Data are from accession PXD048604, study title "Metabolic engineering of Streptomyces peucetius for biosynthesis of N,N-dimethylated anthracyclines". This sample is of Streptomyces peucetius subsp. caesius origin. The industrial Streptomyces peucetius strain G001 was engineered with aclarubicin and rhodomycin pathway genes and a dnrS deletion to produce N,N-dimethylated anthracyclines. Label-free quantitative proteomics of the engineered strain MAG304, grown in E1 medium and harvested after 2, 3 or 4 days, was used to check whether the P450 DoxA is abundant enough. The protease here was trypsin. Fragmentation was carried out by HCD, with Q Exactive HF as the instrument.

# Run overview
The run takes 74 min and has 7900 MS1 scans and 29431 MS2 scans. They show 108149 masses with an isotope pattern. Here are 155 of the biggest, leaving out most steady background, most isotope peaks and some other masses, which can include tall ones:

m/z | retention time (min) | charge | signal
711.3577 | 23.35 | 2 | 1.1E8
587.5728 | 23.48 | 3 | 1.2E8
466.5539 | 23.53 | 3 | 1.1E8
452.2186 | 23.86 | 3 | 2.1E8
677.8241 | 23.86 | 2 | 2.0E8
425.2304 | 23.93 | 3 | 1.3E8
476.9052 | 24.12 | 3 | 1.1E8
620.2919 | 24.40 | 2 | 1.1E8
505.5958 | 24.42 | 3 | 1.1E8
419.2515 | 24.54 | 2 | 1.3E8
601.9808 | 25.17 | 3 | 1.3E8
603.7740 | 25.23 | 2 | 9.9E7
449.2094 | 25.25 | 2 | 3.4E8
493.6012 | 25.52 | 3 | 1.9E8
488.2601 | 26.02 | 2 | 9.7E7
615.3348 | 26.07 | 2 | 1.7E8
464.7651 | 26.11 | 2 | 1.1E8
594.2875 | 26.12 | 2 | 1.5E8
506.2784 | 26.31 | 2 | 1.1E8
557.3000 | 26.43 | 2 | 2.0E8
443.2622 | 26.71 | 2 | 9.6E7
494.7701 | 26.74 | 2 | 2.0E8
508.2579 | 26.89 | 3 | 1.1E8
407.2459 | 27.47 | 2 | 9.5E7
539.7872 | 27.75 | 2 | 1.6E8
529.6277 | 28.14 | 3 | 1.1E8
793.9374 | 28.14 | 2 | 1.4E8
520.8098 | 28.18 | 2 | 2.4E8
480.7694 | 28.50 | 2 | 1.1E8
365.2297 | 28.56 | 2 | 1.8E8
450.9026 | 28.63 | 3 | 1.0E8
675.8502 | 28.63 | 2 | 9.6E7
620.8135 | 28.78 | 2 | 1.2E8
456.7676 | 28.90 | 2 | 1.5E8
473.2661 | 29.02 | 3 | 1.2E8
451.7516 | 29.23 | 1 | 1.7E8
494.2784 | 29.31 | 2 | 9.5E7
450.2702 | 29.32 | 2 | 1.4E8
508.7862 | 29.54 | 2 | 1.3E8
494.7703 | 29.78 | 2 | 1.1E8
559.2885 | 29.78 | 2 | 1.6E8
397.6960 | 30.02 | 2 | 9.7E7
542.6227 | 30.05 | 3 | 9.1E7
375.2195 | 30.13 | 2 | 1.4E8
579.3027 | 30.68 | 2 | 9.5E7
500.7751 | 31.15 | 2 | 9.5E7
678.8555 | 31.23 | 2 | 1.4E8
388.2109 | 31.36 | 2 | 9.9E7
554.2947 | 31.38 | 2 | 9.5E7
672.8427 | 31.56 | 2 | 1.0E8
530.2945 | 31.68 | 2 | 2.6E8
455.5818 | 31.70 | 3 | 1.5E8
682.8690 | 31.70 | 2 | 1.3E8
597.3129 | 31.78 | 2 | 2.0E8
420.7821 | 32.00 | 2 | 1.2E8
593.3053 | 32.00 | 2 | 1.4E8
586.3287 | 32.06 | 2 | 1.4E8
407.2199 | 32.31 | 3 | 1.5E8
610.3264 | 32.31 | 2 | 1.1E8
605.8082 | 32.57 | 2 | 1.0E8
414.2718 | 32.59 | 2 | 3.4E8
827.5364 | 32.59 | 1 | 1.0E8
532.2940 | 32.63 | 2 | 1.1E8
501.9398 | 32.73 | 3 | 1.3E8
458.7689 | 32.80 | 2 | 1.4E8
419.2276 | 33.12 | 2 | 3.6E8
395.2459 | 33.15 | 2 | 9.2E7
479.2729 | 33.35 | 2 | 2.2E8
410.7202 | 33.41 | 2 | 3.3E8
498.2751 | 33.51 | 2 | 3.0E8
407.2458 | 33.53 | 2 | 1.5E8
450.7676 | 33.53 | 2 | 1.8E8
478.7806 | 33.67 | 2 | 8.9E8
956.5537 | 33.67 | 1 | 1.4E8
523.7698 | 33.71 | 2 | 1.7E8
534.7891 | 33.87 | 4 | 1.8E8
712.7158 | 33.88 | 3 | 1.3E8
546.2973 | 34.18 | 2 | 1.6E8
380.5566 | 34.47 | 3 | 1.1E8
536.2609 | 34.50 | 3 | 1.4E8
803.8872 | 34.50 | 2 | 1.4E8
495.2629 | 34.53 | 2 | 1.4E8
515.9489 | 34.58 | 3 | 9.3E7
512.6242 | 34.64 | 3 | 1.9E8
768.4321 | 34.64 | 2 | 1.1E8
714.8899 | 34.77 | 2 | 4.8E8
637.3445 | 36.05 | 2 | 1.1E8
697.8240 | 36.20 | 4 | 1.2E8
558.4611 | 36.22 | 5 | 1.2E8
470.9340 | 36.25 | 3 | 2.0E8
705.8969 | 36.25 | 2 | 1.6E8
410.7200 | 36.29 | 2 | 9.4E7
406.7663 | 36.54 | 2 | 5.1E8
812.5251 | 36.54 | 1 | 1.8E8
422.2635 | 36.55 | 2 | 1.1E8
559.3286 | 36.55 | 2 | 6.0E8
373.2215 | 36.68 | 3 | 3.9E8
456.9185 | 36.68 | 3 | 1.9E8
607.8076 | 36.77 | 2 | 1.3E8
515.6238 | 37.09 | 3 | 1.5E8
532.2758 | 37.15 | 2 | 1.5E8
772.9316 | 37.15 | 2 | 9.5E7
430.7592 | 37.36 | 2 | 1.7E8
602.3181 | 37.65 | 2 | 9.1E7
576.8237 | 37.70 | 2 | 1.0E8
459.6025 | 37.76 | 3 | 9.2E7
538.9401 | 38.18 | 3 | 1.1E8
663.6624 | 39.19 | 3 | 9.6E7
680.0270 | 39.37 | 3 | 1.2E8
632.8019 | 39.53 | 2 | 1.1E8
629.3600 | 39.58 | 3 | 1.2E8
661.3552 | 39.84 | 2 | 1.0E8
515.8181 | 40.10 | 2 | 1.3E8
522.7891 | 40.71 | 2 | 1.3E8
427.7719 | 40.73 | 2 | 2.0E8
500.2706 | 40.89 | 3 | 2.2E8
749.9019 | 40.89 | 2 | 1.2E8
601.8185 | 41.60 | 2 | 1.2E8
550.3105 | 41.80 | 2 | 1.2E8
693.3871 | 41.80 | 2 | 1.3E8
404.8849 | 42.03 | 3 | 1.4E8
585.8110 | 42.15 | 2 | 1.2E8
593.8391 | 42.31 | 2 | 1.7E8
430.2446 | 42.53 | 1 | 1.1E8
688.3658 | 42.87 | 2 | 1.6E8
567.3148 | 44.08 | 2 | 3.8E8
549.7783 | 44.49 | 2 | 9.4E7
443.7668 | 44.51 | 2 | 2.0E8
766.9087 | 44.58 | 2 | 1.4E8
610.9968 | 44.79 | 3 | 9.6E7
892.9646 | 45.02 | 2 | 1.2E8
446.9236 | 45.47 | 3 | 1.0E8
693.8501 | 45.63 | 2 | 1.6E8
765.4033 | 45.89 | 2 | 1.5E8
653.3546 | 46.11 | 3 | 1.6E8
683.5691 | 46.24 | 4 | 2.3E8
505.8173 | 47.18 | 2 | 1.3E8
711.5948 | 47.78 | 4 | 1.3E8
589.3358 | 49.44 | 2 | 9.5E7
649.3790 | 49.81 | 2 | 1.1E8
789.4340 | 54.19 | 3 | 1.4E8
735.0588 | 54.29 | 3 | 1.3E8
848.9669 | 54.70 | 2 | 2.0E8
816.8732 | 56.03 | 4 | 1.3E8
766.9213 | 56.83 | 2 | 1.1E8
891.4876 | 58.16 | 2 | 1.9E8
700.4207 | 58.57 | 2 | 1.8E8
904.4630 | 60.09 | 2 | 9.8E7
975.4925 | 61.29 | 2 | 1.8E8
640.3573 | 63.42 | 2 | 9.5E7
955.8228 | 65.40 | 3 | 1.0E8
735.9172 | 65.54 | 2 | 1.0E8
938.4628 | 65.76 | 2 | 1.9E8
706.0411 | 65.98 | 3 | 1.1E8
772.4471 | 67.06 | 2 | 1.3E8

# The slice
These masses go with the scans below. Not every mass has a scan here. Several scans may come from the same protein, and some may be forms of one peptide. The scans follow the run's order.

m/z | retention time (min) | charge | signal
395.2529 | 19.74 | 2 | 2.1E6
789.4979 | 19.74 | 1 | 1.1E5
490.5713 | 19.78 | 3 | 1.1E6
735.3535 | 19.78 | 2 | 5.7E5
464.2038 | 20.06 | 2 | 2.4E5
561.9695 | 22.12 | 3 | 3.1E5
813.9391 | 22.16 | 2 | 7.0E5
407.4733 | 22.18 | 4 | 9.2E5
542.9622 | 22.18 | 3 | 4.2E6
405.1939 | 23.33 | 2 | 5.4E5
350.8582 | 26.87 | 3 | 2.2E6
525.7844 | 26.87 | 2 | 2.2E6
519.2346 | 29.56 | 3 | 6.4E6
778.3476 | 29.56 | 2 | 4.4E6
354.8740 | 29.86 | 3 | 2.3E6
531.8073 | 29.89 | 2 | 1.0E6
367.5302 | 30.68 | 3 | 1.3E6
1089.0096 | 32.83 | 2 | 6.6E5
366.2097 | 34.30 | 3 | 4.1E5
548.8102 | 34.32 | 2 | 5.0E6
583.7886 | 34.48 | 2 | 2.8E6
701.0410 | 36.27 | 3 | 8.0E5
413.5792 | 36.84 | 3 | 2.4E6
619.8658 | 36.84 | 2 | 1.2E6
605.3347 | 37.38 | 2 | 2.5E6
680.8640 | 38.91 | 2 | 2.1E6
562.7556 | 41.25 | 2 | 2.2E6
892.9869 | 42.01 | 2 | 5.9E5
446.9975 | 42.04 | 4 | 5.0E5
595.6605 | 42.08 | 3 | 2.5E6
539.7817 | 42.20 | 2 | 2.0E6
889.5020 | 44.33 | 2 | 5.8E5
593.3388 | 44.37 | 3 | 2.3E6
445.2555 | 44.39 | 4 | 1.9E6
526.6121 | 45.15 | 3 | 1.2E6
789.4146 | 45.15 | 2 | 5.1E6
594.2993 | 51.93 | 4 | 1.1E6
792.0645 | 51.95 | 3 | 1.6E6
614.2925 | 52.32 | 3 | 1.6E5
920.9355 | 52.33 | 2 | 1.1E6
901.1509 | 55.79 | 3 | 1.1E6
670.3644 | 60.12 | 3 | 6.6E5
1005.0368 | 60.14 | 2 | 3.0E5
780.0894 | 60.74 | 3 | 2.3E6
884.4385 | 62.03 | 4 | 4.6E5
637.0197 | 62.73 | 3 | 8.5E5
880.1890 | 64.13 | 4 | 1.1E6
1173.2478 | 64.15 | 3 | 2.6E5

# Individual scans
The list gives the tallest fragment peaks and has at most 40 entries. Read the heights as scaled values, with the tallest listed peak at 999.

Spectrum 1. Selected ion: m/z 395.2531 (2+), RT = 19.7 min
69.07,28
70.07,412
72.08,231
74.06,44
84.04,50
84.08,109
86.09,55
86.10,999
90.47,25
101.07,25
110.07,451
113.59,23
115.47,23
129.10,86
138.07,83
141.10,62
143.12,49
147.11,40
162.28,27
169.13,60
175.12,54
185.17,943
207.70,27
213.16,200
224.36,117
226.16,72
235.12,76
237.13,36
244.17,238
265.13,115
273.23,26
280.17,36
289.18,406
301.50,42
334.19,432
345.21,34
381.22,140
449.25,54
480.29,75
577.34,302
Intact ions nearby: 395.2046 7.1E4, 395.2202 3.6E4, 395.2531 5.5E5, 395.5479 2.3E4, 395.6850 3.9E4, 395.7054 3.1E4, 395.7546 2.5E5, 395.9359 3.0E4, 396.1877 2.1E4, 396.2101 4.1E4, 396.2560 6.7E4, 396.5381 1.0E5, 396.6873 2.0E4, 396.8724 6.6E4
Annotation: 147.11 = y1 +K | 244.17 = y2 +P | 381.22 = y3 +H | 480.29 = y4 +V | 577.34 = y5 +P | 289.18 = y5(2+) | 213.16 = b2 +IV | 129.10 = y1-18 | 226.16 = y2-18 | 185.17 = a2 | 235.12 = internal HP | 237.13 = internal VH | 334.19 = internal PVH | 70.07 = Imm-P | 72.08 = Imm-V | 84.08 = Imm-K-17 | 86.10 = Imm-L/I | 110.07 = Imm-H
Top hit: IVPVHPK
Confidence in the match: 99%

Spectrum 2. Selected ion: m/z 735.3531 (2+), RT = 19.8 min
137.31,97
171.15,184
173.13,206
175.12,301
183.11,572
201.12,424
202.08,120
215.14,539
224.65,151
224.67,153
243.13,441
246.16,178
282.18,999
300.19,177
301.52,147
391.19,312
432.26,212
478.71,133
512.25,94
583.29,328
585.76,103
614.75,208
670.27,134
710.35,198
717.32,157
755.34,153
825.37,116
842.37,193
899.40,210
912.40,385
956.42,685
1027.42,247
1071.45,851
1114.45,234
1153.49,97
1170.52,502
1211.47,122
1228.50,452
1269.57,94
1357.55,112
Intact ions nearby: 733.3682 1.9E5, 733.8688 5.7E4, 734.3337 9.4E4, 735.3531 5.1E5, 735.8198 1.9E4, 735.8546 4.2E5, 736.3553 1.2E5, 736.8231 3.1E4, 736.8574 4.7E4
Annotation: 175.12 = y1 +R | 246.16 = y2 +A | 512.25 = y4 +HE | 583.29 = y5 +A | 755.34 = y7 +GD | 842.37 = y8 +S | 899.40 = y9 +G | 956.42 = y10 +G | 478.71 = y10(2+) | 1071.45 = y11 +D | 1170.52 = y12 +V | 585.76 = y12(2+) | 1269.57 = y13 +V | 201.12 = b2 +VT | 300.19 = b3 +V | 1153.49 = y12-17 | 183.11 = b2-18 | 282.18 = b3-18 | 173.13 = a2 | 202.08 = internal GGS
Top hit: VTVVDGGSGDAHEAR
Confidence in the match: 99%

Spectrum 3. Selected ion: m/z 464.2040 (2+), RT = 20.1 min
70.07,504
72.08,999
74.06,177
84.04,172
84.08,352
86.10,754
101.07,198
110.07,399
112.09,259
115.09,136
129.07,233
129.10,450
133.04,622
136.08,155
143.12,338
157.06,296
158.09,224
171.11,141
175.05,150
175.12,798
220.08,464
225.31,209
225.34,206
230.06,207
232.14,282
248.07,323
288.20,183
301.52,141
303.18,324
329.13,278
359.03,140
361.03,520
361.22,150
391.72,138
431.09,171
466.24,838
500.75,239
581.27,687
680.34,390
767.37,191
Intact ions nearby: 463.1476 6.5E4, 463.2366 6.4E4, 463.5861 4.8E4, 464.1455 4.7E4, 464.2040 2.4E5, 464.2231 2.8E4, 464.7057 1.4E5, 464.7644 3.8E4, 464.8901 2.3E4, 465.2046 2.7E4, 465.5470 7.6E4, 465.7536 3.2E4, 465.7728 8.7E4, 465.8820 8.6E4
Annotation: 175.12 = y1 +R | 232.14 = y2 +G | 303.18 = y3 +A | 466.24 = y4 +Y | 581.27 = y5 +D | 680.34 = y6 +V | 767.37 = y7 +S | 248.07 = b2 +C(+57.02)S | 158.09 = y1-17 | 230.06 = b2-18 | 329.13 = b3-18 | 133.04 = a1 | 220.08 = a2 | 101.07 = internal AG-28 | 129.07 = internal AG | 72.08 = Imm-V | 112.09 = Imm-R-17 | 136.08 = Imm-Y
Top hit: C(+57.02)SVDYAGR
Confidence in the match: 99%

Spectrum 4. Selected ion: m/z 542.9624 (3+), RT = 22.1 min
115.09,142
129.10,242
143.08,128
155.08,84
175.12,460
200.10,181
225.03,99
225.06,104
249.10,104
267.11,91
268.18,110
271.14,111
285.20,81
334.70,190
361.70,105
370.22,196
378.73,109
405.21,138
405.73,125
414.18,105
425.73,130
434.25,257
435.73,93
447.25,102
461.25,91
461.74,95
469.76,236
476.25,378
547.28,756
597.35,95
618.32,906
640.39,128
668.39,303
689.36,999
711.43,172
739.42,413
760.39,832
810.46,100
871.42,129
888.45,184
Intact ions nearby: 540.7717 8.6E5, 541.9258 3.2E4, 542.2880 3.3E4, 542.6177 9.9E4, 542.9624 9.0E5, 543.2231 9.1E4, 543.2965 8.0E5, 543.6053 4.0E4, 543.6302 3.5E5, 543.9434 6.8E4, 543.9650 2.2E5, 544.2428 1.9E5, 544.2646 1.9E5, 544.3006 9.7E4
Annotation: 175.12 = y1 +R | 405.21 = y3 +TE | 476.25 = y4 +A | 547.28 = y5 +A | 618.32 = y6 +A | 689.36 = y7 +A | 760.39 = y8 +A | 888.45 = y9 +Q | 285.20 = b2 +KR | 597.35 = b6 | 668.39 = b7 +A | 334.70 = b7(2+) | 739.42 = b8 +A | 370.22 = b8(2+) | 434.25 = b9(2+) +Q | 469.76 = b10(2+) +A | 871.42 = y9-17 | 435.73 = y9-18(2+) | 268.18 = b2-17 | 361.70 = b8-17(2+) | 425.73 = b9-17(2+) | 461.25 = b10-17(2+) | 640.39 = a7 | 711.43 = a8 | 115.09 = internal AA-28 | 143.08 = internal AA | 155.08 = internal PG | 200.10 = internal AQ | 271.14 = internal AAQ
Top hit: KRPGSAAAQAAAAATER
Confidence in the match: 99%

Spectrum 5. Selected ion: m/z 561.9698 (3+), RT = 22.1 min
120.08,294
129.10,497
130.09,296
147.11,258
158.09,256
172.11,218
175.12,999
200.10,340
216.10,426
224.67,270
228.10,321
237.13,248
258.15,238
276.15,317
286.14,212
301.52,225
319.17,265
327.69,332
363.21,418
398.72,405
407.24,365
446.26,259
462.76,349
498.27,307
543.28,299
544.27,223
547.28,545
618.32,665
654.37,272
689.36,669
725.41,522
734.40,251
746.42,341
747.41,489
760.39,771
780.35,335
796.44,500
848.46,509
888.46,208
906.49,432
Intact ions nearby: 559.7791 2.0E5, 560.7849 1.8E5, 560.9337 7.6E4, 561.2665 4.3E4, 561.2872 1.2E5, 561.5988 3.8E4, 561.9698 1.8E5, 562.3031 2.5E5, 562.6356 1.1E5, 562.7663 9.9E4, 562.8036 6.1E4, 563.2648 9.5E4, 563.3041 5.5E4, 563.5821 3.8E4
Annotation: 175.12 = y1 +R | 547.28 = y5 | 618.32 = y6 +A | 689.36 = y7 +A | 760.39 = y8 +A | 888.46 = y9 +Q | 654.37 = b6 | 327.69 = b6(2+) | 725.41 = b7 +A | 363.21 = b7(2+) | 796.44 = b8 +A | 398.72 = b8(2+) | 462.76 = b9(2+) +Q | 498.27 = b10(2+) +A | 158.09 = y1-17 | 319.17 = b6-17(2+) | 906.49 = b9-18 | 172.11 = internal AQ-28 | 200.10 = internal AQ | 216.10 = internal GSA
Top hit: (+57.02)-KRPGSAAAQAAAAATER
Confidence in the match: 20%
Could also be: K(+57.02)RPGSAAAQAAAAATER (confidence 10%)
Same sequence; the site is what is uncertain.

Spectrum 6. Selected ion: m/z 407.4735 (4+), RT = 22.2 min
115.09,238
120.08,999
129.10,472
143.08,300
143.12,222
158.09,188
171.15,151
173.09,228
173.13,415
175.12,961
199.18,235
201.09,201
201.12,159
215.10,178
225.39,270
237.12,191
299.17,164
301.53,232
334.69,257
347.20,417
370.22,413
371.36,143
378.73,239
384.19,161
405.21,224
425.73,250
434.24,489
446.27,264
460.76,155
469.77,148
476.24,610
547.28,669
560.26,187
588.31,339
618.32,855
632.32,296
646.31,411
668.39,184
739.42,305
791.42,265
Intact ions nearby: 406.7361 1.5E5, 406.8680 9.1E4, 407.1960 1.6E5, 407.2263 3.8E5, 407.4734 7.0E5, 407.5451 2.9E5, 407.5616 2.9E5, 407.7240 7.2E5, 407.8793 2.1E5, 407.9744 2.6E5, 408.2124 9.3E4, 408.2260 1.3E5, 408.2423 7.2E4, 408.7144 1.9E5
The same neutral mass as scan 4, at another charge and at about the same time. Shared peaks include scan 4's b8(2+), b9(2+), b10(2+), y1, y3, y4, y5 and y6.
Annotation: 175.12 = y1 +R | 405.21 = y3 +TE | 476.24 = y4 +A | 547.28 = y5 +A | 618.32 = y6 +A | 299.17 = b6(2+) | 668.39 = b7 +A | 334.69 = b7(2+) | 739.42 = b8 +A | 370.22 = b8(2+) | 434.24 = b9(2+) +Q | 469.77 = b10(2+) +A | 158.09 = y1-17 | 425.73 = b9-17(2+) | 460.76 = b10-18(2+) | 115.09 = internal AA-28 | 143.08 = internal AA | 173.09 = internal AT | 384.19 = internal PGSAA
Top hit: KRPGSAAAQAAAAATER
Confidence in the match: 99%

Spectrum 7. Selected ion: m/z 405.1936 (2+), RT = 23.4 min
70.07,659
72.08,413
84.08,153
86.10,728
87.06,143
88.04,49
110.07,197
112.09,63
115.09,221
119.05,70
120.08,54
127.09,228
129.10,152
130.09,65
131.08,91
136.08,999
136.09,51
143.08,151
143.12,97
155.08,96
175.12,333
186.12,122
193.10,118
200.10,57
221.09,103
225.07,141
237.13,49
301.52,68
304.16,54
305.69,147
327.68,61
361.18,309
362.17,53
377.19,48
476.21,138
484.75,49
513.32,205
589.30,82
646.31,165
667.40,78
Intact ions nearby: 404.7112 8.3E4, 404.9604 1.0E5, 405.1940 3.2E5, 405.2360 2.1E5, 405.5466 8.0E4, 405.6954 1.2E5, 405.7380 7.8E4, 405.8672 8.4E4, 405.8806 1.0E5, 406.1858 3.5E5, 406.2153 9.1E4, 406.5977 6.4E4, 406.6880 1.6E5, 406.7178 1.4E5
Annotation: 175.12 = y1 +R | 304.16 = y2 +E | 361.18 = y3 +G | 476.21 = y4 +D | 589.30 = y5 +L | 646.31 = y6 +G | 221.09 = b2 +YG | 193.10 = a2 | 86.10 = Imm-L/I | 88.04 = Imm-D | 112.09 = Imm-R-17 | 136.08 = Imm-Y
Top hit: YGLDGER
Confidence in the match: 99%

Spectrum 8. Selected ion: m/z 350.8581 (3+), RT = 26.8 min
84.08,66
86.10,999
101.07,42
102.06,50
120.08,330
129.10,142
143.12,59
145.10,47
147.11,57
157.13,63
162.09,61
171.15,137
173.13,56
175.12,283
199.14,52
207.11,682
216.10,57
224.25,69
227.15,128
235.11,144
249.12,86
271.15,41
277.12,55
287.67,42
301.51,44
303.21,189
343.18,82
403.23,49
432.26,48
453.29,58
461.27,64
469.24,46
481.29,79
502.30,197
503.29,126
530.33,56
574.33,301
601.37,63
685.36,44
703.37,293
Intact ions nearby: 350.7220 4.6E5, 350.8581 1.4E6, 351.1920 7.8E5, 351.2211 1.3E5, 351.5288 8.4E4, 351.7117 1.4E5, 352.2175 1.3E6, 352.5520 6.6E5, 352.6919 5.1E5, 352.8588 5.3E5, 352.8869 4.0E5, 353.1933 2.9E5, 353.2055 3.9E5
Annotation: 175.12 = y1 +R | 303.21 = y2 +K | 432.26 = y3 +E | 503.29 = y4 +A | 574.33 = y5 +A | 287.67 = y5(2+) | 703.37 = y6 +E | 469.24 = y8(2+) +SF | 685.36 = y6-18 | 343.18 = y6-18(2+) | 173.13 = a2 | 207.11 = internal SF-28 | 235.11 = internal SF | 249.12 = internal FE-28 | 277.12 = internal FE | 84.08 = Imm-K-17 | 86.10 = Imm-L/I | 102.06 = Imm-E | 120.08 = Imm-F
Top hit: ISFEAAEKR
Confidence in the match: 99%

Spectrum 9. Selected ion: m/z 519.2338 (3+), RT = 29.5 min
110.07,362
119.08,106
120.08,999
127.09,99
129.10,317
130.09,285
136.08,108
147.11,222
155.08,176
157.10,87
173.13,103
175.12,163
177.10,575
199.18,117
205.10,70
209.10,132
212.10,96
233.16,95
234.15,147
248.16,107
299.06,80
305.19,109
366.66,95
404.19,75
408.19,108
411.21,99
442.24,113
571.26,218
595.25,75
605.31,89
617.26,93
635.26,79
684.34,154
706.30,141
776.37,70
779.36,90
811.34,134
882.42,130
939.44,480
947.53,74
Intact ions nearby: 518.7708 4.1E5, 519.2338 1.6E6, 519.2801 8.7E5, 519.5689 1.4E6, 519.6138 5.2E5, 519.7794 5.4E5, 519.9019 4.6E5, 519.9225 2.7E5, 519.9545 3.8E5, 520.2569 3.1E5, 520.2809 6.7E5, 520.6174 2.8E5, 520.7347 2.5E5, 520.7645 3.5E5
Annotation: 147.11 = y1 +K | 248.16 = y2 +T | 408.19 = y3 +C(+57.02) | 571.26 = y4 +Y | 684.34 = y5 +I | 411.21 = y6(2+) +H | 205.10 = b2 +GF | 129.10 = y1-18 | 130.09 = y1-17 | 617.26 = y10-17(2+) | 177.10 = a2 | 209.10 = internal AH | 110.07 = Imm-H | 120.08 = Imm-F | 136.08 = Imm-Y
Top hit: GFTQDDAHIYC(+57.02)TK
Confidence in the match: 99%

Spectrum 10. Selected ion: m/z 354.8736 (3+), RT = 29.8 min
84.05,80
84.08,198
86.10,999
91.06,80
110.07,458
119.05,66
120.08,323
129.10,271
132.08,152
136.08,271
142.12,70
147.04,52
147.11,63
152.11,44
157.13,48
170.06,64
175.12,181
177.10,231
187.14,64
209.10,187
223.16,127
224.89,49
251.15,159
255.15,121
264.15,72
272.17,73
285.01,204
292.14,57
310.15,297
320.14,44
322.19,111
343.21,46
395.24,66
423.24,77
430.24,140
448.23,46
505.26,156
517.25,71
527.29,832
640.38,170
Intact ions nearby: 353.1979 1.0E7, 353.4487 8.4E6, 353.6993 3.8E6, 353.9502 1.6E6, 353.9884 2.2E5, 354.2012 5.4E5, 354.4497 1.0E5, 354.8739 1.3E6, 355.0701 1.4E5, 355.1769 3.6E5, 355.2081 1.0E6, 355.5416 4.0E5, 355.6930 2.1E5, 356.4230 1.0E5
Annotation: 175.12 = y1 +R | 272.17 = y2 +P | 343.21 = y3 +A | 430.24 = y4 +S | 527.29 = y5 +P | 264.15 = y5(2+) | 640.38 = y6 +L | 423.24 = b4 | 255.15 = y2-17 | 187.14 = a2 | 395.24 = a4 | 209.10 = internal AH | 223.16 = internal HL-28 | 251.15 = internal HL | 292.14 = internal TAH-18 | 310.15 = internal TAH | 322.19 = internal AHL | 86.10 = Imm-L/I | 110.07 = Imm-H
Top hit: LTAHLPSAPR
Confidence in the match: 99%

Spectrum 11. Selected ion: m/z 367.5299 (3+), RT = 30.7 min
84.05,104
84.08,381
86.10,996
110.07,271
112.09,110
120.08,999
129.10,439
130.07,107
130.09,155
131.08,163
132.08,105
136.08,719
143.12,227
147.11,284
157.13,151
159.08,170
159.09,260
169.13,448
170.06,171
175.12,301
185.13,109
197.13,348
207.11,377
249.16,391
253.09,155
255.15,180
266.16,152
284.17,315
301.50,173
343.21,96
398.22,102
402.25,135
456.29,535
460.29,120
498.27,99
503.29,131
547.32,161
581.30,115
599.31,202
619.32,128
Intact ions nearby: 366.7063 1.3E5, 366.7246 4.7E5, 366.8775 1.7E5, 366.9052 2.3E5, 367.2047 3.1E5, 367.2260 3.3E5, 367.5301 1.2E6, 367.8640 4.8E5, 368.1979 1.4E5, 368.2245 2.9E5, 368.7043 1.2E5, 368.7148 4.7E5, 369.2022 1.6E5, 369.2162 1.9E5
Annotation: 147.11 = y1 +K | 284.17 = y2 +H | 498.27 = y4 +VD | 599.31 = y5 +T | 398.22 = y7(2+) +PV | 159.08 = b2 +AS | 129.10 = y1-18 | 130.09 = y1-17 | 266.16 = y2-18 | 581.30 = y5-18 | 131.08 = a2 | 84.08 = Imm-K-17 | 110.07 = Imm-H | 120.08 = Imm-F
Top hit: ASFPVTVDHK
Confidence in the match: 99%

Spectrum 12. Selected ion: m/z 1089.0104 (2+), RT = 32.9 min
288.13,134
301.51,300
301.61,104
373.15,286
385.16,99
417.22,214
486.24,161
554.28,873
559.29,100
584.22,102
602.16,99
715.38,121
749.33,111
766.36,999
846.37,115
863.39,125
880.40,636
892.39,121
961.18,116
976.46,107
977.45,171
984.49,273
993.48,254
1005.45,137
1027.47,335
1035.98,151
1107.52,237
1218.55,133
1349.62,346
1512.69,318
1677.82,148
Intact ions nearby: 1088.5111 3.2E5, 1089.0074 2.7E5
Annotation: no ion series assigned
Top hit: not identified

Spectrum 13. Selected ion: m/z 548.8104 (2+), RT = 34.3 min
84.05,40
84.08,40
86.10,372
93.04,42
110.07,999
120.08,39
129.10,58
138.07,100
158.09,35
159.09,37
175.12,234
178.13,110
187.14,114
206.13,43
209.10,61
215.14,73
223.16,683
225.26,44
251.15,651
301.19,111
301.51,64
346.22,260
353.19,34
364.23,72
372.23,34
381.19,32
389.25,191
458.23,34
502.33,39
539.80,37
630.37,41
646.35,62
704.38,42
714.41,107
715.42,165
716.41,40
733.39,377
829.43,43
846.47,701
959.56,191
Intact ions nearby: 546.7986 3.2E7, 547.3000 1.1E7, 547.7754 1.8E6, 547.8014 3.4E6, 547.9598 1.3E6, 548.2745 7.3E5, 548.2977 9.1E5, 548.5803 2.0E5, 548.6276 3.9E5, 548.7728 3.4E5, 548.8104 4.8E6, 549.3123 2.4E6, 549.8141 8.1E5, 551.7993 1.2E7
Annotation: 175.12 = y1 +R | 389.25 = y3 +LT | 646.35 = y6 +AAD | 733.39 = y7 +S | 846.47 = y8 +I | 959.56 = y9 +L | 251.15 = b2 +HL | 364.23 = b3 +I | 158.09 = y1-17 | 372.23 = y3-17 | 346.22 = b3-18 | 223.16 = a2 | 539.80 = parent-18(2+) | 187.14 = internal LT-28 | 215.14 = internal LT | 86.10 = Imm-L/I | 110.07 = Imm-H
Top hit: HLISAADLTR
Confidence in the match: 99%

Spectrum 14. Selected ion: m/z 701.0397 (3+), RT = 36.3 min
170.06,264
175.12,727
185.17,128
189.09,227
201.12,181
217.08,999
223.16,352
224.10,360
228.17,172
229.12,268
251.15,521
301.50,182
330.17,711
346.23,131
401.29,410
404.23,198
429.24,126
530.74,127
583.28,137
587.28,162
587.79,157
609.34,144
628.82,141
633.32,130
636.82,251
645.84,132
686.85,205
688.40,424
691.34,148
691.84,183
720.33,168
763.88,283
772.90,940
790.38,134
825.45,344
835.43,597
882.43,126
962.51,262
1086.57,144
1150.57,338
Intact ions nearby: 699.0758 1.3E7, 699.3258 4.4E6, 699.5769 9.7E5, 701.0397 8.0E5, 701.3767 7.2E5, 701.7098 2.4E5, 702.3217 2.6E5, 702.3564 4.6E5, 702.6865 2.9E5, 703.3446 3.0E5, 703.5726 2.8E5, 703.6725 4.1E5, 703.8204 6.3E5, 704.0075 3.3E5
Annotation: 175.12 = y1 +R | 401.29 = y3 +LL | 688.40 = y6 +TAD | 825.45 = y7 +H | 772.90 = y14(2+) | 217.08 = b2 +SE | 330.17 = b3 +I | 429.24 = b4 +V | 404.23 = y7-18(2+) | 189.09 = a2 | 201.12 = internal LD-28 | 228.17 = internal VK | 229.12 = internal LD | 583.28 = internal PAGELD
Top hit: SEIVKPAGELDHHTADLLR
Confidence in the match: 99%

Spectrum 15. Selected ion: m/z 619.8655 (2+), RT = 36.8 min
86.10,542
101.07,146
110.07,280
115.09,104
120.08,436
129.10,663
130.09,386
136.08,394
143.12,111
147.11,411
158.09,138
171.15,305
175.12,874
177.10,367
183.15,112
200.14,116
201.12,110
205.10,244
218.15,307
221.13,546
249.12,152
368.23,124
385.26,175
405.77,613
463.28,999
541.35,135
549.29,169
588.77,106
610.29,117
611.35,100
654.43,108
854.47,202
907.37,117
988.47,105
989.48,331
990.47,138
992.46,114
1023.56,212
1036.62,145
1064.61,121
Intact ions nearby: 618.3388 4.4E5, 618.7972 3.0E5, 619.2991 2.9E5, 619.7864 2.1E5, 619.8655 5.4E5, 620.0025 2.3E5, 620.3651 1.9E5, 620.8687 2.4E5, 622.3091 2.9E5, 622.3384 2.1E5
Annotation: 175.12 = y1 +R | 385.26 = y3 +PL | 541.35 = y5 +GV | 654.43 = y6 +L | 405.77 = y7(2+) +R | 463.28 = y8(2+) +D | 854.47 = b8 | 1064.61 = b10 +PL | 158.09 = y1-17 | 368.23 = y3-17 | 1023.56 = y9-17 | 171.15 = a2 | 1036.62 = a10 | 611.35 = parent-17(2+) | 86.10 = Imm-L/I
Top hit: VVDDRLGVPLR
Confidence in the match: 99%

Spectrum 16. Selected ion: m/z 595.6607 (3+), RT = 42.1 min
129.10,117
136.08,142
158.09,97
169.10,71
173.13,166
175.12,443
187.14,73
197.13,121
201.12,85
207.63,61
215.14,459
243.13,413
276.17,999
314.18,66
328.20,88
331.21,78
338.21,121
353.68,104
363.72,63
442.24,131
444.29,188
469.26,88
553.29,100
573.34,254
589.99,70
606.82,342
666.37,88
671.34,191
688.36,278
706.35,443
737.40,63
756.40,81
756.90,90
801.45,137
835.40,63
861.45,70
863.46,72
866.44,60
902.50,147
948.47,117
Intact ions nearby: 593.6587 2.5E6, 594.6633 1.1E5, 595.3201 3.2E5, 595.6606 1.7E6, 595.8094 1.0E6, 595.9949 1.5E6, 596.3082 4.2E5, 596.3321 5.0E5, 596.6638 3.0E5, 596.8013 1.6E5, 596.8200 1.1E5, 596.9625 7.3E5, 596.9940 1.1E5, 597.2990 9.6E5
Annotation: 175.12 = y1 +R | 331.21 = y3 +GV | 444.29 = y4 +I | 573.34 = y5 +E | 688.36 = y6 +D | 801.45 = y7 +L | 902.50 = y8 +T | 606.82 = b10(2+) | 671.34 = b11(2+) +E | 756.40 = b13(2+) +IG | 158.09 = y1-17 | 314.18 = y3-17 | 553.29 = b4-17 | 666.37 = b5-17 | 737.40 = b6-17 | 866.44 = b7-17 | 589.99 = parent-17(3+) | 187.14 = internal TL-28 | 197.13 = internal TL-18 | 215.14 = internal TL | 243.13 = internal EI | 756.90 = b13(2+)+i
Top hit: RREQLAETLDEIGVR
Confidence in the match: 99%

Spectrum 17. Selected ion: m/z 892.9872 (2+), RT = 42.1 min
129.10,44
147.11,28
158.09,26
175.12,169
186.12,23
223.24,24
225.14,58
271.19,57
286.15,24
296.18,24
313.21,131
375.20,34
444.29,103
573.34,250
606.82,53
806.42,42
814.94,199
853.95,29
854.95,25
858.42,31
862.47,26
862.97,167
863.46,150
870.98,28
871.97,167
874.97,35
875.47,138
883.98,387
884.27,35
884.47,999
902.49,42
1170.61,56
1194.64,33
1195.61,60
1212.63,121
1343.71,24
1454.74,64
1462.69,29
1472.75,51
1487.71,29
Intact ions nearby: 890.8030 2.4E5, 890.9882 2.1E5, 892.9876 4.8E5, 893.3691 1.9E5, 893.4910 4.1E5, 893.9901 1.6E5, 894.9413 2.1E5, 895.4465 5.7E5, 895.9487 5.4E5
Same neutral mass as scan 16, at another charge and at about the same time. The peaks in common include scan 16's b10(2+), y1, y4, y5 and y8.
Annotation: 175.12 = y1 +R | 444.29 = y4 +IGV | 573.34 = y5 +E | 902.49 = y8 +TLD | 1343.71 = y12 | 1472.75 = y13 +E | 814.94 = y14(2+) +R | 313.21 = b2 +RR | 1212.63 = b10 | 606.82 = b10(2+) | 1454.74 = b12 +EI | 158.09 = y1-17 | 806.42 = y14-17(2+) | 296.18 = b2-17 | 1194.64 = b10-18 | 1195.61 = b10-17 | 883.98 = parent-18(2+) | 884.47 = parent-17(2+) | 286.15 = internal RE
Top hit: RREQLAETLDEIGVR
Confidence in the match: 99%

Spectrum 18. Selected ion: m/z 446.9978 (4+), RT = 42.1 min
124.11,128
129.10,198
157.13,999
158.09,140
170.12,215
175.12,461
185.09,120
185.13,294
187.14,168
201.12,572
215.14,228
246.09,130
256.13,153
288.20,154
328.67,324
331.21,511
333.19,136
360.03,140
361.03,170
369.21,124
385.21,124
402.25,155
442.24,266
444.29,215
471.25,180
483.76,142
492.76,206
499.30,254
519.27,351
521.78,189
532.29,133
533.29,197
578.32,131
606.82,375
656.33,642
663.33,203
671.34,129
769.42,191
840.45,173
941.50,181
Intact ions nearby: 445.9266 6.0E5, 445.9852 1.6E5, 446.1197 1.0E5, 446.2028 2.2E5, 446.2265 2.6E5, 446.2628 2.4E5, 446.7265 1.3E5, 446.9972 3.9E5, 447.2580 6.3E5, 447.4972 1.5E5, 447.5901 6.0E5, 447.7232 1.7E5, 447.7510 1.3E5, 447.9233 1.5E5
The same neutral mass as scan 16, at another charge and at about the same time. The peaks in common include that scan's b10(2+), b11(2+), y1, y3 and y4.
Annotation: 175.12 = y1 +R | 331.21 = y3 +GV | 444.29 = y4 +I | 442.24 = b7(2+) | 492.76 = b8(2+) +T | 606.82 = b10(2+) +LD | 671.34 = b11(2+) +E | 158.09 = y1-17 | 333.19 = b5-18(2+) | 483.76 = b8-18(2+)
Top hit: RREQLAETLDEIGVR
Confidence in the match: 90%
Probable second peptide in the scan: AILTTAIHAC(+57.02)RL/3 at m/z 447.26, with 185.13 = b2 | 288.20 = y2 | 519.27 = y4 | 656.33 = y5 | 769.42 = y6 | 840.45 = y7 | 941.50 = y8

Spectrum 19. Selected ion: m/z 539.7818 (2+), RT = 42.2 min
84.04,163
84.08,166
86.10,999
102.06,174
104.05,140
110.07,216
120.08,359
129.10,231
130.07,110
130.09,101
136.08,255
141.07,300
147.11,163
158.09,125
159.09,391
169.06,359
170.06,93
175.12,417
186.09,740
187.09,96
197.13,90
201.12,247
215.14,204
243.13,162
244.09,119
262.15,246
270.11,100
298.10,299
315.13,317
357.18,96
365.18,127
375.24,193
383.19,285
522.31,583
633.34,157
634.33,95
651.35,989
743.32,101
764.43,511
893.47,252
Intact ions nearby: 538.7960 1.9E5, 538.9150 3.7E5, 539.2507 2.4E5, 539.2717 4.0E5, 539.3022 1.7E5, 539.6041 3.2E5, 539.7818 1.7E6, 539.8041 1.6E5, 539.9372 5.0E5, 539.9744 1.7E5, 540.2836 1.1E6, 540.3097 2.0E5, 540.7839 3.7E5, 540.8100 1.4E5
Annotation: 175.12 = y1 +R | 262.15 = y2 +S | 375.24 = y3 +I | 522.31 = y4 +F | 651.35 = y5 +E | 764.43 = y6 +L | 893.47 = y7 +E | 186.09 = b2 +AN | 315.13 = b3 +E | 633.34 = y5-18 | 169.06 = b2-17 | 298.10 = b3-17 | 158.09 = a2 | 201.12 = internal IS | 215.14 = internal EL-28 | 243.13 = internal EL | 244.09 = internal NE | 357.18 = internal NEL | 84.04 = Imm-E-18 | 86.10 = Imm-L/I | 102.06 = Imm-E | 120.08 = Imm-F | 187.09 = b2+i
Top hit: ANELEFISR
Confidence in the match: 99%

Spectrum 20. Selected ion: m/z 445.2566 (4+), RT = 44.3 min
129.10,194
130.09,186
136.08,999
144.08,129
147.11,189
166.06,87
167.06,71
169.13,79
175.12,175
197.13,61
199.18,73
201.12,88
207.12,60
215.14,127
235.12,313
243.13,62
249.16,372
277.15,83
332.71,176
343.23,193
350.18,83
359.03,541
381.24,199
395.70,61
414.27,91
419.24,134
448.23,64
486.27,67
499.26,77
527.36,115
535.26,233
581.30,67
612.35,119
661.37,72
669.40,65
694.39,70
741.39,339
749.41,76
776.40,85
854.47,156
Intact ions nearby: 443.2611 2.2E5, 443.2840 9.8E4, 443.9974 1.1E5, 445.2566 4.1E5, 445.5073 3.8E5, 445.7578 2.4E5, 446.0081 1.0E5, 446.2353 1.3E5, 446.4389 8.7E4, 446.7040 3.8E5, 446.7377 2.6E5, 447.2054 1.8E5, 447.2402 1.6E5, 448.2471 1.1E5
Annotation: 147.11 = y1 +K | 343.23 = y3 +PV | 414.27 = y4 +A | 527.36 = y5 +L | 332.71 = y6(2+) +H | 381.24 = y7(2+) +P | 277.15 = b2 +YL | 129.10 = y1-18 | 130.09 = y1-17 | 249.16 = a2 | 169.13 = internal PV-28 | 197.13 = internal PV | 207.12 = internal PH-28 | 215.14 = internal LE-28 | 235.12 = internal PH | 243.13 = internal LE | 419.24 = internal PHLA | 499.26 = internal LNRD | 136.08 = Imm-Y
Top hit: YLELLNRDPHLAPVK
Confidence in the match: 99%

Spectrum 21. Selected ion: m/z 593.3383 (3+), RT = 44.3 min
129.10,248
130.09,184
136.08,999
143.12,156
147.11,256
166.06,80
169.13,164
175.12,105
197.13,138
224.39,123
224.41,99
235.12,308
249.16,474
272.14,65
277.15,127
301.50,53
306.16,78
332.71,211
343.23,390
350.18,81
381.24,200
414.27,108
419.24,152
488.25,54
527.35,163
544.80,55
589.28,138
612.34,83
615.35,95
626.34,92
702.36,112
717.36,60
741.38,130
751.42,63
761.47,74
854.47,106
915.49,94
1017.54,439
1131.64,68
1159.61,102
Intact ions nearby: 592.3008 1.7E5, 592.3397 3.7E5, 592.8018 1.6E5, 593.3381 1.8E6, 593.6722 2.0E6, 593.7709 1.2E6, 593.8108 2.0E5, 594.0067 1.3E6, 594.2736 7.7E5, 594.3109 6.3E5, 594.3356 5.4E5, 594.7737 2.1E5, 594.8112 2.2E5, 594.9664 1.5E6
The same neutral mass as scan 20, at another charge and at about the same time. The peaks in common include that scan's b2, y1, y3, y4, y5, y6(2+) and y7(2+).
Annotation: 147.11 = y1 +K | 343.23 = y3 +PV | 414.27 = y4 +A | 527.35 = y5 +L | 332.71 = y6(2+) +H | 761.47 = y7 +P | 381.24 = y7(2+) | 751.42 = y13(2+) | 277.15 = b2 +YL | 1017.54 = b8 | 626.34 = b10(2+) +PH | 129.10 = y1-18 | 130.09 = y1-17 | 249.16 = a2 | 169.13 = internal PV-28 | 197.13 = internal PV | 235.12 = internal PH | 272.14 = internal RD | 419.24 = internal PHLA | 136.08 = Imm-Y
Top hit: YLELLNRDPHLAPVK
Confidence in the match: 99%

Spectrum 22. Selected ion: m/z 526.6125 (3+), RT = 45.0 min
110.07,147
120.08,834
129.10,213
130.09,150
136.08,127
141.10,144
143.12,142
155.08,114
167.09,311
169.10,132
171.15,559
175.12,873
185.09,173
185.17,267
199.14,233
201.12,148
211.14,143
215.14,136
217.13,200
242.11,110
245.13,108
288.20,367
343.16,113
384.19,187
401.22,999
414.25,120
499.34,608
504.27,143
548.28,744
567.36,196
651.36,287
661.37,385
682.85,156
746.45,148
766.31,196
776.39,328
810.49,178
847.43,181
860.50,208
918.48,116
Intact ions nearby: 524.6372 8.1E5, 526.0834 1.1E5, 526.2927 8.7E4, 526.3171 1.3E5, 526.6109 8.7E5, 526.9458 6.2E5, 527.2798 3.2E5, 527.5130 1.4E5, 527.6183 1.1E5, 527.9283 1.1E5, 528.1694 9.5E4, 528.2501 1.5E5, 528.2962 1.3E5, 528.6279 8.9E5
Annotation: 175.12 = y1 +R | 401.22 = y3 +PE | 548.28 = y4 +F | 661.37 = y5 +L | 776.39 = y6 +D | 847.43 = y7 +A | 918.48 = y8 +A | 199.14 = b2 +VV | 384.19 = y3-17 | 171.15 = a2 | 201.12 = internal VT | 217.13 = internal FP-28 | 245.13 = internal FP | 120.08 = Imm-F
Top hit: VVTTGTTAADLFPER
Confidence in the match: 99%

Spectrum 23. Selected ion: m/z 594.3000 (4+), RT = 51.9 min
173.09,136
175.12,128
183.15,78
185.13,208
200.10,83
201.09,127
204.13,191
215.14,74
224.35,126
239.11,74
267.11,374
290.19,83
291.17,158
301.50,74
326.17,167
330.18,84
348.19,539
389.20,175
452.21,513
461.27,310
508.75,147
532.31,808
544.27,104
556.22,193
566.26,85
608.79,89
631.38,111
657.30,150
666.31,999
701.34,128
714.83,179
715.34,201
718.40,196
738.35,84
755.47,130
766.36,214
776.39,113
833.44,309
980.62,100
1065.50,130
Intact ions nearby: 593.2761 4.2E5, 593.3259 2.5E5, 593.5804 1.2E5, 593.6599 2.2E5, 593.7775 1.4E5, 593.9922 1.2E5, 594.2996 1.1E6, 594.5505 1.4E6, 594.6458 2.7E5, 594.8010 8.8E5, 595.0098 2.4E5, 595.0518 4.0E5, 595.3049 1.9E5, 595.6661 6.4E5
Annotation: 204.13 = y2 +GK | 291.17 = y3 +S | 348.19 = y4 +G | 461.27 = y5 +L | 532.31 = y6 +A | 631.38 = y7 +V | 718.40 = y8 +S | 833.44 = y9 +D | 267.11 = b2 +HE | 556.22 = b5 +TGM | 766.36 = b7 +PI | 452.21 = b8(2+) +H | 508.75 = b9(2+) +I | 544.27 = b10(2+) +A | 608.79 = b11(2+) +E | 666.31 = b12(2+) +D | 714.83 = b13(2+) +P | 330.18 = y4-18 | 657.30 = b12-18(2+) | 239.11 = a2 | 173.09 = internal AE-28 | 185.13 = internal IA | 201.09 = internal AE | 326.17 = internal DPL | 715.34 = b13(2+)+i
Top hit: HETGMPIHIAEDPLDSVALGSGK
Confidence in the match: 99%

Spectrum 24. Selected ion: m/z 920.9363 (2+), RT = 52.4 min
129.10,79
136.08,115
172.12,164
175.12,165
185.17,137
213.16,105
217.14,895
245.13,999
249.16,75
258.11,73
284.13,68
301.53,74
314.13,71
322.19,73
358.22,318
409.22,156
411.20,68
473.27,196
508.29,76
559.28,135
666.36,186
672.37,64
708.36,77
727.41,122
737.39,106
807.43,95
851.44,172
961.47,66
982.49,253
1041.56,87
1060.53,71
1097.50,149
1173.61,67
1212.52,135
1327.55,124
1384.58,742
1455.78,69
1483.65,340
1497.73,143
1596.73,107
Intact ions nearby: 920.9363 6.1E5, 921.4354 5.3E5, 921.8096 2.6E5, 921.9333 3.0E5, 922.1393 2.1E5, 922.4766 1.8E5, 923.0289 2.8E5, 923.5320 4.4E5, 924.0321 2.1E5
Annotation: 175.12 = y1 +R | 322.19 = y2 +F | 409.22 = y3 +S | 508.29 = y4 +V | 666.36 = y6 +GT | 737.39 = y7 +A | 851.44 = y8 +N | 982.49 = y9 +M | 1097.50 = y10 +D | 1212.52 = y11 +D | 1327.55 = y12 +D | 1384.58 = y13 +G | 1483.65 = y14 +V | 1596.73 = y15 +I | 245.13 = b2 +MI | 358.22 = b3 +I | 217.14 = a2 | 185.17 = internal IV-28 | 213.16 = internal IV
Top hit: MIIVGDDDMNAGTVSFR
Confidence in the match: 99%

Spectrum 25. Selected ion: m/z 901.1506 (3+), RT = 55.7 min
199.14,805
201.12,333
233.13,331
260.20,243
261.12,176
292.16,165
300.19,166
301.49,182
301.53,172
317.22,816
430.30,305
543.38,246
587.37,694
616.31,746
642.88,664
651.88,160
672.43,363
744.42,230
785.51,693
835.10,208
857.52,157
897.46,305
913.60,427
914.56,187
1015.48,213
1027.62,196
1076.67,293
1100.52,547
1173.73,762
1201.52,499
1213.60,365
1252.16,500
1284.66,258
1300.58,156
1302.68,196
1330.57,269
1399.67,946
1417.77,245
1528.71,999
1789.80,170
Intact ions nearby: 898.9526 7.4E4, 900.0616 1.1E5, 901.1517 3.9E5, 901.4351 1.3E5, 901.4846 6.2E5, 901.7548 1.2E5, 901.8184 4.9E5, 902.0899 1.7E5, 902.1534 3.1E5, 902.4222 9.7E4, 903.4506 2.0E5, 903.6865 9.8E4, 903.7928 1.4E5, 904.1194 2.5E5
Annotation: 260.20 = y2 +LK | 317.22 = y3 +G | 430.30 = y4 +I | 543.38 = y5 +L | 672.43 = y6 +E | 785.51 = y7 +L | 913.60 = y8 +K | 1076.67 = y9 +Y | 1173.73 = y10 +P | 587.37 = y10(2+) | 651.88 = y11(2+) +E | 1417.77 = y12 +D | 1252.16 = y22(2+) | 835.10 = y22(3+) | 199.14 = b2 +VV | 300.19 = b3 +T | 1100.52 = b10 | 1213.60 = b11 +L | 1284.66 = b12 +A | 1399.67 = b13 +D | 1528.71 = b14 +E | 642.88 = y11-18(2+) | 201.12 = internal VT | 233.13 = internal PY-28 | 261.12 = internal PY | 292.16 = internal YK | 744.42 = internal PYKLEL
Top hit: VVTDEAAREELADEPYKLELIGLK
Confidence in the match: 50%
Could also be: VVTDEAAREELADEPYKLELIGIK (confidence 50%)
These differ only by I and L, which have the same mass.

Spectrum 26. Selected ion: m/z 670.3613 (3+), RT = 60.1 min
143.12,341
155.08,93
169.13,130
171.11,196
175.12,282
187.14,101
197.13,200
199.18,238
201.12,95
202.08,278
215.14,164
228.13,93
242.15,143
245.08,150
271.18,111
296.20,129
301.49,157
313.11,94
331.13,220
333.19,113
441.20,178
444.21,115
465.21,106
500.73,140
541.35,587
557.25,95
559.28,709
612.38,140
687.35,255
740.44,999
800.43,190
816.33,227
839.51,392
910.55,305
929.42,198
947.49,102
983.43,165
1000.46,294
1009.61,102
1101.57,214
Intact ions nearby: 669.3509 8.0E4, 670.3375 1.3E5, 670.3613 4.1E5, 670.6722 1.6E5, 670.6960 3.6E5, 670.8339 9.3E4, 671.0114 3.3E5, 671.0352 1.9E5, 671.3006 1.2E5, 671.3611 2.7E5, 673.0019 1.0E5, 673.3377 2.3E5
Annotation: 175.12 = y1 +R | 541.35 = y5 | 271.18 = y5(2+) | 612.38 = y6 +A | 740.44 = y8 +AG | 839.51 = y9 +V | 910.55 = y10 +A | 1009.61 = y11 +V | 202.08 = b2 +NS | 331.13 = b3 +E | 444.21 = b4 +I | 816.33 = b7 +QDE | 929.42 = b8 +I | 1000.46 = b9 +A | 313.11 = b3-18 | 983.43 = b9-17 | 143.12 = internal AV-28 | 169.13 = internal PV-28 | 171.11 = internal AV | 197.13 = internal PV | 228.13 = internal VAG | 242.15 = internal IQ | 245.08 = internal DE | 296.20 = internal PVV
Top hit: NSEIQDEIAVAVAGAPVVAR
Confidence in the match: 99%
Probable second peptide in the scan: LLDFYAANPGFIQPESAR/3 at m/z 670.34, with 333.19 = y3 | 559.28 = y5 | 687.35 = y6 | 800.43 = y7 | 1101.57 = y10

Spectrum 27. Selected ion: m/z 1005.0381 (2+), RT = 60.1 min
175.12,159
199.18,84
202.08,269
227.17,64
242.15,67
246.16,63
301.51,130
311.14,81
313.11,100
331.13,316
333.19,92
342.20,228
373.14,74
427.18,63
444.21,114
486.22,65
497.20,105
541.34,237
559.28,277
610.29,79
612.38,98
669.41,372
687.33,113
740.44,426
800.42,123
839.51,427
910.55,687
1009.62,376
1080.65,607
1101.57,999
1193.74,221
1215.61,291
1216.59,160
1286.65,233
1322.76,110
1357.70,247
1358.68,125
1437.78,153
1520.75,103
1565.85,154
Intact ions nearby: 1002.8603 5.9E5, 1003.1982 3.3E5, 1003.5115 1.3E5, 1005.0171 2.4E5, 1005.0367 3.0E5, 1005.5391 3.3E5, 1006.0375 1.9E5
Same neutral mass as scan 26, at another charge and at about the same time. Shared peaks include scan 26's b4, y1, y5, y6, y8, y9, y10 and y11.
Annotation: 175.12 = y1 +R | 246.16 = y2 +A | 541.34 = y5 +PVV | 612.38 = y6 +A | 669.41 = y7 +G | 740.44 = y8 +A | 839.51 = y9 +V | 910.55 = y10 +A | 1009.62 = y11 +V | 1080.65 = y12 +A | 1193.74 = y13 +I | 1322.76 = y14 +E | 1565.85 = y16 +QD | 202.08 = b2 +NS | 331.13 = b3 +E | 444.21 = b4 +I | 313.11 = b3-18 | 427.18 = b4-17 | 242.15 = internal IQ | 373.14 = internal QDE | 486.22 = internal EIQD
Top hit: NSEIQDEIAVAVAGAPVVAR
Confidence in the match: 99%

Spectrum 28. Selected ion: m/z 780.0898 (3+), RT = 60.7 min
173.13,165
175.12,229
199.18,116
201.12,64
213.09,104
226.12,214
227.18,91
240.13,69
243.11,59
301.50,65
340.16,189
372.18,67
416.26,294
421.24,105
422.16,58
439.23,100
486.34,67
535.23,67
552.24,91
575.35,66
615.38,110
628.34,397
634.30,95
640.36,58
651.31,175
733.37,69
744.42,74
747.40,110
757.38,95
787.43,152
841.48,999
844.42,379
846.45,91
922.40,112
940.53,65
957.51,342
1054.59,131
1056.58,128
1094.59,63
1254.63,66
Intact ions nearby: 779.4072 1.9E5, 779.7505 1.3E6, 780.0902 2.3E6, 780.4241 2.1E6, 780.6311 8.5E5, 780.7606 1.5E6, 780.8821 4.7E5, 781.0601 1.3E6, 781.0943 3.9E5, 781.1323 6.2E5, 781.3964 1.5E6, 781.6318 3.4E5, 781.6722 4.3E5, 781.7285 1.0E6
Annotation: 175.12 = y1 +R | 416.26 = y4 +GAL | 628.34 = y6 +PD | 757.38 = y7 +E | 844.42 = y8 +S | 957.51 = y9 +L | 1056.58 = y10 +V | 240.13 = b2-18 | 243.11 = internal GGQ
Top hit: EKLLAALTEAGGQVLSEPDGALR
Confidence in the match: 90%
Probable second peptide in the scan: ILEEYVVPDPQNVPEEVLVR/3 at m/z 779.75, with 227.18 = b2 | 486.34 = y4 | 615.38 = y5 | 744.42 = y6 | 747.40 = b6 | 841.48 = y7 | 1054.59 = y9

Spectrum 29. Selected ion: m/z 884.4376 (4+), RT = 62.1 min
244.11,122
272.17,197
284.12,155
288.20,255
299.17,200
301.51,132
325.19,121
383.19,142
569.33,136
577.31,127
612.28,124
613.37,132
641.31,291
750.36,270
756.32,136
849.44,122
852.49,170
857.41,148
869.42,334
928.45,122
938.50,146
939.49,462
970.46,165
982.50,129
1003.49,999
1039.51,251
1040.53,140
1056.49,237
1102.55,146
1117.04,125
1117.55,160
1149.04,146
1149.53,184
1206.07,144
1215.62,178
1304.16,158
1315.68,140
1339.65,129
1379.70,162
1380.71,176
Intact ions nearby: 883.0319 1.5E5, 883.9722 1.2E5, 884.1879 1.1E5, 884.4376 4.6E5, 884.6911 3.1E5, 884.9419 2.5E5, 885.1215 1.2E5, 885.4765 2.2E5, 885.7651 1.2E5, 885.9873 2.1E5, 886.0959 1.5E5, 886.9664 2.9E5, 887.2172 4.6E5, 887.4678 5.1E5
Annotation: 641.31 = y5 | 756.32 = y6 +D | 869.42 = y7 +L | 982.50 = y8 +L | 1379.70 = y12 | 970.46 = y17(2+) | 1056.49 = y19(2+) +GD | 1149.53 = y21(2+) +N(+0.98)A | 1206.07 = y22(2+) +I | 1304.16 = y24(2+) +PV | 1339.65 = y25(2+) +A | 1117.55 = y31(3+) | 299.17 = b3 +LAN | 857.41 = b8 | 928.45 = b9 +A | 577.31 = y5-64 | 750.36 = y13-17(2+) | 612.28 = b6-17 | 284.12 = internal DAP | 383.19 = internal DAPV | 1380.71 = y12+i
Top hit: LANSGWIDAPVIN(+0.98)AGDGTHQHPTQALLDAFTM(+15.99)R
Confidence in the match: 65%
Could also be: LANSGWIDAPVINAGDGTHQHPTQALLDAFTM(+15.99)R isolated at M+1 (confidence 20%)
The extra dalton could be deamidation or an isotope peak.

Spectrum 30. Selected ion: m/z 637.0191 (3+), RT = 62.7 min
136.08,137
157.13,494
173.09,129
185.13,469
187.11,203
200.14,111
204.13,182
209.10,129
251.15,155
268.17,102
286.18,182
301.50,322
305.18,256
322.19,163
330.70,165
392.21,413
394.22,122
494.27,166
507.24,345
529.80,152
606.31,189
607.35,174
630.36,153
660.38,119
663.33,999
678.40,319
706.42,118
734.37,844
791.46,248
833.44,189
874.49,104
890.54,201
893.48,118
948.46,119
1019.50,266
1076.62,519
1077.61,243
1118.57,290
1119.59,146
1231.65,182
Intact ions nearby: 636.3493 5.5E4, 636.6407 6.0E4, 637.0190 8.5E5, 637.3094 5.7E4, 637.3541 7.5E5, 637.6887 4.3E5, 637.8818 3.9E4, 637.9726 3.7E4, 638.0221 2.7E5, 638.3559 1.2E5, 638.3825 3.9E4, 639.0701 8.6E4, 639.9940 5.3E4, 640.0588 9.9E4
Annotation: 204.13 = y2 +GK | 305.18 = y3 +T | 392.21 = y4 +S | 507.24 = y5 +D | 606.31 = y6 +V | 663.33 = y7 +G | 734.37 = y8 +A | 833.44 = y9 +V | 948.46 = y10 +D | 1019.50 = y11 +A | 1118.57 = y12 +V | 1231.65 = y13 +L | 185.13 = b2 +LA | 286.18 = b3 +T | 678.40 = b7 | 791.46 = b8 +L | 890.54 = b9 +V | 1076.62 = b11 +AD | 187.11 = y2-17 | 268.17 = b3-18 | 660.38 = b7-18 | 330.70 = b7-18(2+) | 529.80 = b11-18(2+) | 157.13 = a2 | 173.09 = internal AT | 209.10 = internal AH | 251.15 = internal HL | 322.19 = internal LAH
Top hit: LATALAHLVADVAGVDSTGK
Confidence in the match: 99%

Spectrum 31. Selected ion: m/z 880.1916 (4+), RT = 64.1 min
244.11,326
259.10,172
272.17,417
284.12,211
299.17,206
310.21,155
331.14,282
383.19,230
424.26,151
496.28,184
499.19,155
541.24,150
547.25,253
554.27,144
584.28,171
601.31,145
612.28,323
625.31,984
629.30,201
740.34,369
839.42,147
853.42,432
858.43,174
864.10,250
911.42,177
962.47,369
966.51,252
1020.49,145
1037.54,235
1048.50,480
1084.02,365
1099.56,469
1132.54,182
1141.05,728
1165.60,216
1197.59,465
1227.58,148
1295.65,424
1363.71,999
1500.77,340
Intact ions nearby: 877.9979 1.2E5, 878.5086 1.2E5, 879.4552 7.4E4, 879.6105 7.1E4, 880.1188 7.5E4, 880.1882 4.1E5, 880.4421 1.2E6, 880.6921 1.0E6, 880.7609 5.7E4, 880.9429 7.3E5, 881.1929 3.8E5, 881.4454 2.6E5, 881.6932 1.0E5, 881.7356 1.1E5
Annotation: 554.27 = y4 | 625.31 = y5 +A | 740.34 = y6 +D | 853.42 = y7 +L | 966.51 = y8 +L | 1037.54 = y9 +A | 1165.60 = y10 +Q | 1363.71 = y12 +PT | 1500.77 = y13 +H | 962.47 = y17(2+) | 1048.50 = y19(2+) +GD | 1084.02 = y20(2+) +A | 1141.05 = y21(2+) +N | 1197.59 = y22(2+) +I | 1295.65 = y24(2+) +PV | 864.10 = y24(3+) | 299.17 = b3 +LAN | 629.30 = b6 +SGW | 1132.54 = y21-17(2+) | 612.28 = b6-17 | 911.42 = b9-17 | 601.31 = a6 | 244.11 = internal GW | 259.10 = internal NSG | 284.12 = internal DAP | 310.21 = internal PVI | 331.14 = internal SGW | 383.19 = internal DAPV | 424.26 = internal PVIN
Top hit: LANSGWIDAPVINAGDGTHQHPTQALLDAFTMR
Confidence in the match: 99%

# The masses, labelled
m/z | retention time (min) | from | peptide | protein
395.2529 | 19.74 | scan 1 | IVPVHPK | CoA-binding protein (A0ABY6I1M4)
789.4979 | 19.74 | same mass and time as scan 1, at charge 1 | IVPVHPK | CoA-binding protein (A0ABY6I1M4)
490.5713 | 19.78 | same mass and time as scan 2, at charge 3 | VTVVDGGSGDAHEAR | -
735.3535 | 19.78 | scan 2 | VTVVDGGSGDAHEAR | -
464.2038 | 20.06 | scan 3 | C(+57.02)SVDYAGR | nucS
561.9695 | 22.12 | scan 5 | (+57.02)-KRPGSAAAQAAAAATER (only a guess) | -
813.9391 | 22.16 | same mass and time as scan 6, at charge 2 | KRPGSAAAQAAAAATER | -
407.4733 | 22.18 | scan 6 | KRPGSAAAQAAAAATER | -
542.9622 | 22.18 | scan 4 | KRPGSAAAQAAAAATER | -
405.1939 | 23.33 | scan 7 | YGLDGER | pyrB
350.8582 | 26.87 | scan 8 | ISFEAAEKR | pyrB
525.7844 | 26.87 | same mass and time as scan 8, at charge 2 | ISFEAAEKR | pyrB
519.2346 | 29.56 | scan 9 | GFTQDDAHIYC(+57.02)TK | thrS
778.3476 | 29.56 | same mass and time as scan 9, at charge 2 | GFTQDDAHIYC(+57.02)TK | thrS
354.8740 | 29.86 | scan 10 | LTAHLPSAPR | nucS
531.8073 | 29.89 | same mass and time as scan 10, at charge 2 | LTAHLPSAPR | nucS
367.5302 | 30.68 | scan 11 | ASFPVTVDHK | -
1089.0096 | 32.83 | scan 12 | no label | -
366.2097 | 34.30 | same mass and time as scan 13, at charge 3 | HLISAADLTR | pyrB
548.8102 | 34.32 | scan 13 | HLISAADLTR | pyrB
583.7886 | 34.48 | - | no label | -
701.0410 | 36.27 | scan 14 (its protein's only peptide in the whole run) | SEIVKPAGELDHHTADLLR | Anti-sigma factor antagonist (A0ABY6IK13) (rests on one peptide)
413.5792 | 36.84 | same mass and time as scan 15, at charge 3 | VVDDRLGVPLR | -
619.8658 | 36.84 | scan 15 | VVDDRLGVPLR | -
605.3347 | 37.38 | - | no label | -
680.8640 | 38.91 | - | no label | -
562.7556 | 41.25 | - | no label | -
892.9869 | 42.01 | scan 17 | RREQLAETLDEIGVR | -
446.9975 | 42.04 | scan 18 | RREQLAETLDEIGVR | -
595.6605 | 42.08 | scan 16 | RREQLAETLDEIGVR | -
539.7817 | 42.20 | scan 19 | ANELEFISR | -
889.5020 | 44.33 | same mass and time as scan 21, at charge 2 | YLELLNRDPHLAPVK | nucS
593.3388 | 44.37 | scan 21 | YLELLNRDPHLAPVK | nucS
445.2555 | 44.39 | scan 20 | YLELLNRDPHLAPVK | nucS
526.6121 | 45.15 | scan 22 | VVTTGTTAADLFPER | thrS
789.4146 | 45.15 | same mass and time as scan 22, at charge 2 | VVTTGTTAADLFPER | thrS
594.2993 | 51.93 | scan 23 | HETGMPIHIAEDPLDSVALGSGK | -
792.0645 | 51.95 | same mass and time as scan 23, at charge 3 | HETGMPIHIAEDPLDSVALGSGK | -
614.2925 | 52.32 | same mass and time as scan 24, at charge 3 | MIIVGDDDMNAGTVSFR | thrS
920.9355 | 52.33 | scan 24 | MIIVGDDDMNAGTVSFR | thrS
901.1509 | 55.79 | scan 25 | VVTDEAAREELADEPYKLELIGLK (I or L uncertain) | thrS
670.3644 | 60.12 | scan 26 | NSEIQDEIAVAVAGAPVVAR | -
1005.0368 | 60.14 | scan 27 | NSEIQDEIAVAVAGAPVVAR | -
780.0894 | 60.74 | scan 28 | EKLLAALTEAGGQVLSEPDGALR | -
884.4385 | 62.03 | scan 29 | LANSGWIDAPVIN(+0.98)AGDGTHQHPTQALLDAFTM(+15.99)R (uncertain) | pyrB
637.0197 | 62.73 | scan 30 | LATALAHLVADVAGVDSTGK | -
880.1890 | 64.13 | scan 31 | LANSGWIDAPVINAGDGTHQHPTQALLDAFTMR | pyrB
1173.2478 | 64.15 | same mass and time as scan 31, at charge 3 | LANSGWIDAPVINAGDGTHQHPTQALLDAFTMR | pyrB

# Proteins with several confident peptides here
- Scans 3, 10, 20 and 21: 3 peptides of Endonuclease NucS (nucS, A0ABY6IBR6). These scans cover residues 8-25 and 164-178 of its 220 residues.
- Scans 7, 8, 13, 29 and 31: 4 peptides of Aspartate carbamoyltransferase (pyrB, A0ABY6I272). These scans cover residues 4-13, 58-66, 115-147 and 251-257 of its 325 residues.
- Scans 9, 22, 24 and 25: 4 peptides of Threonine--tRNA ligase (thrS, A0ABY6I2I6). These scans cover residues 18-32, 137-160, 396-408 and 612-628 of its 657 residues.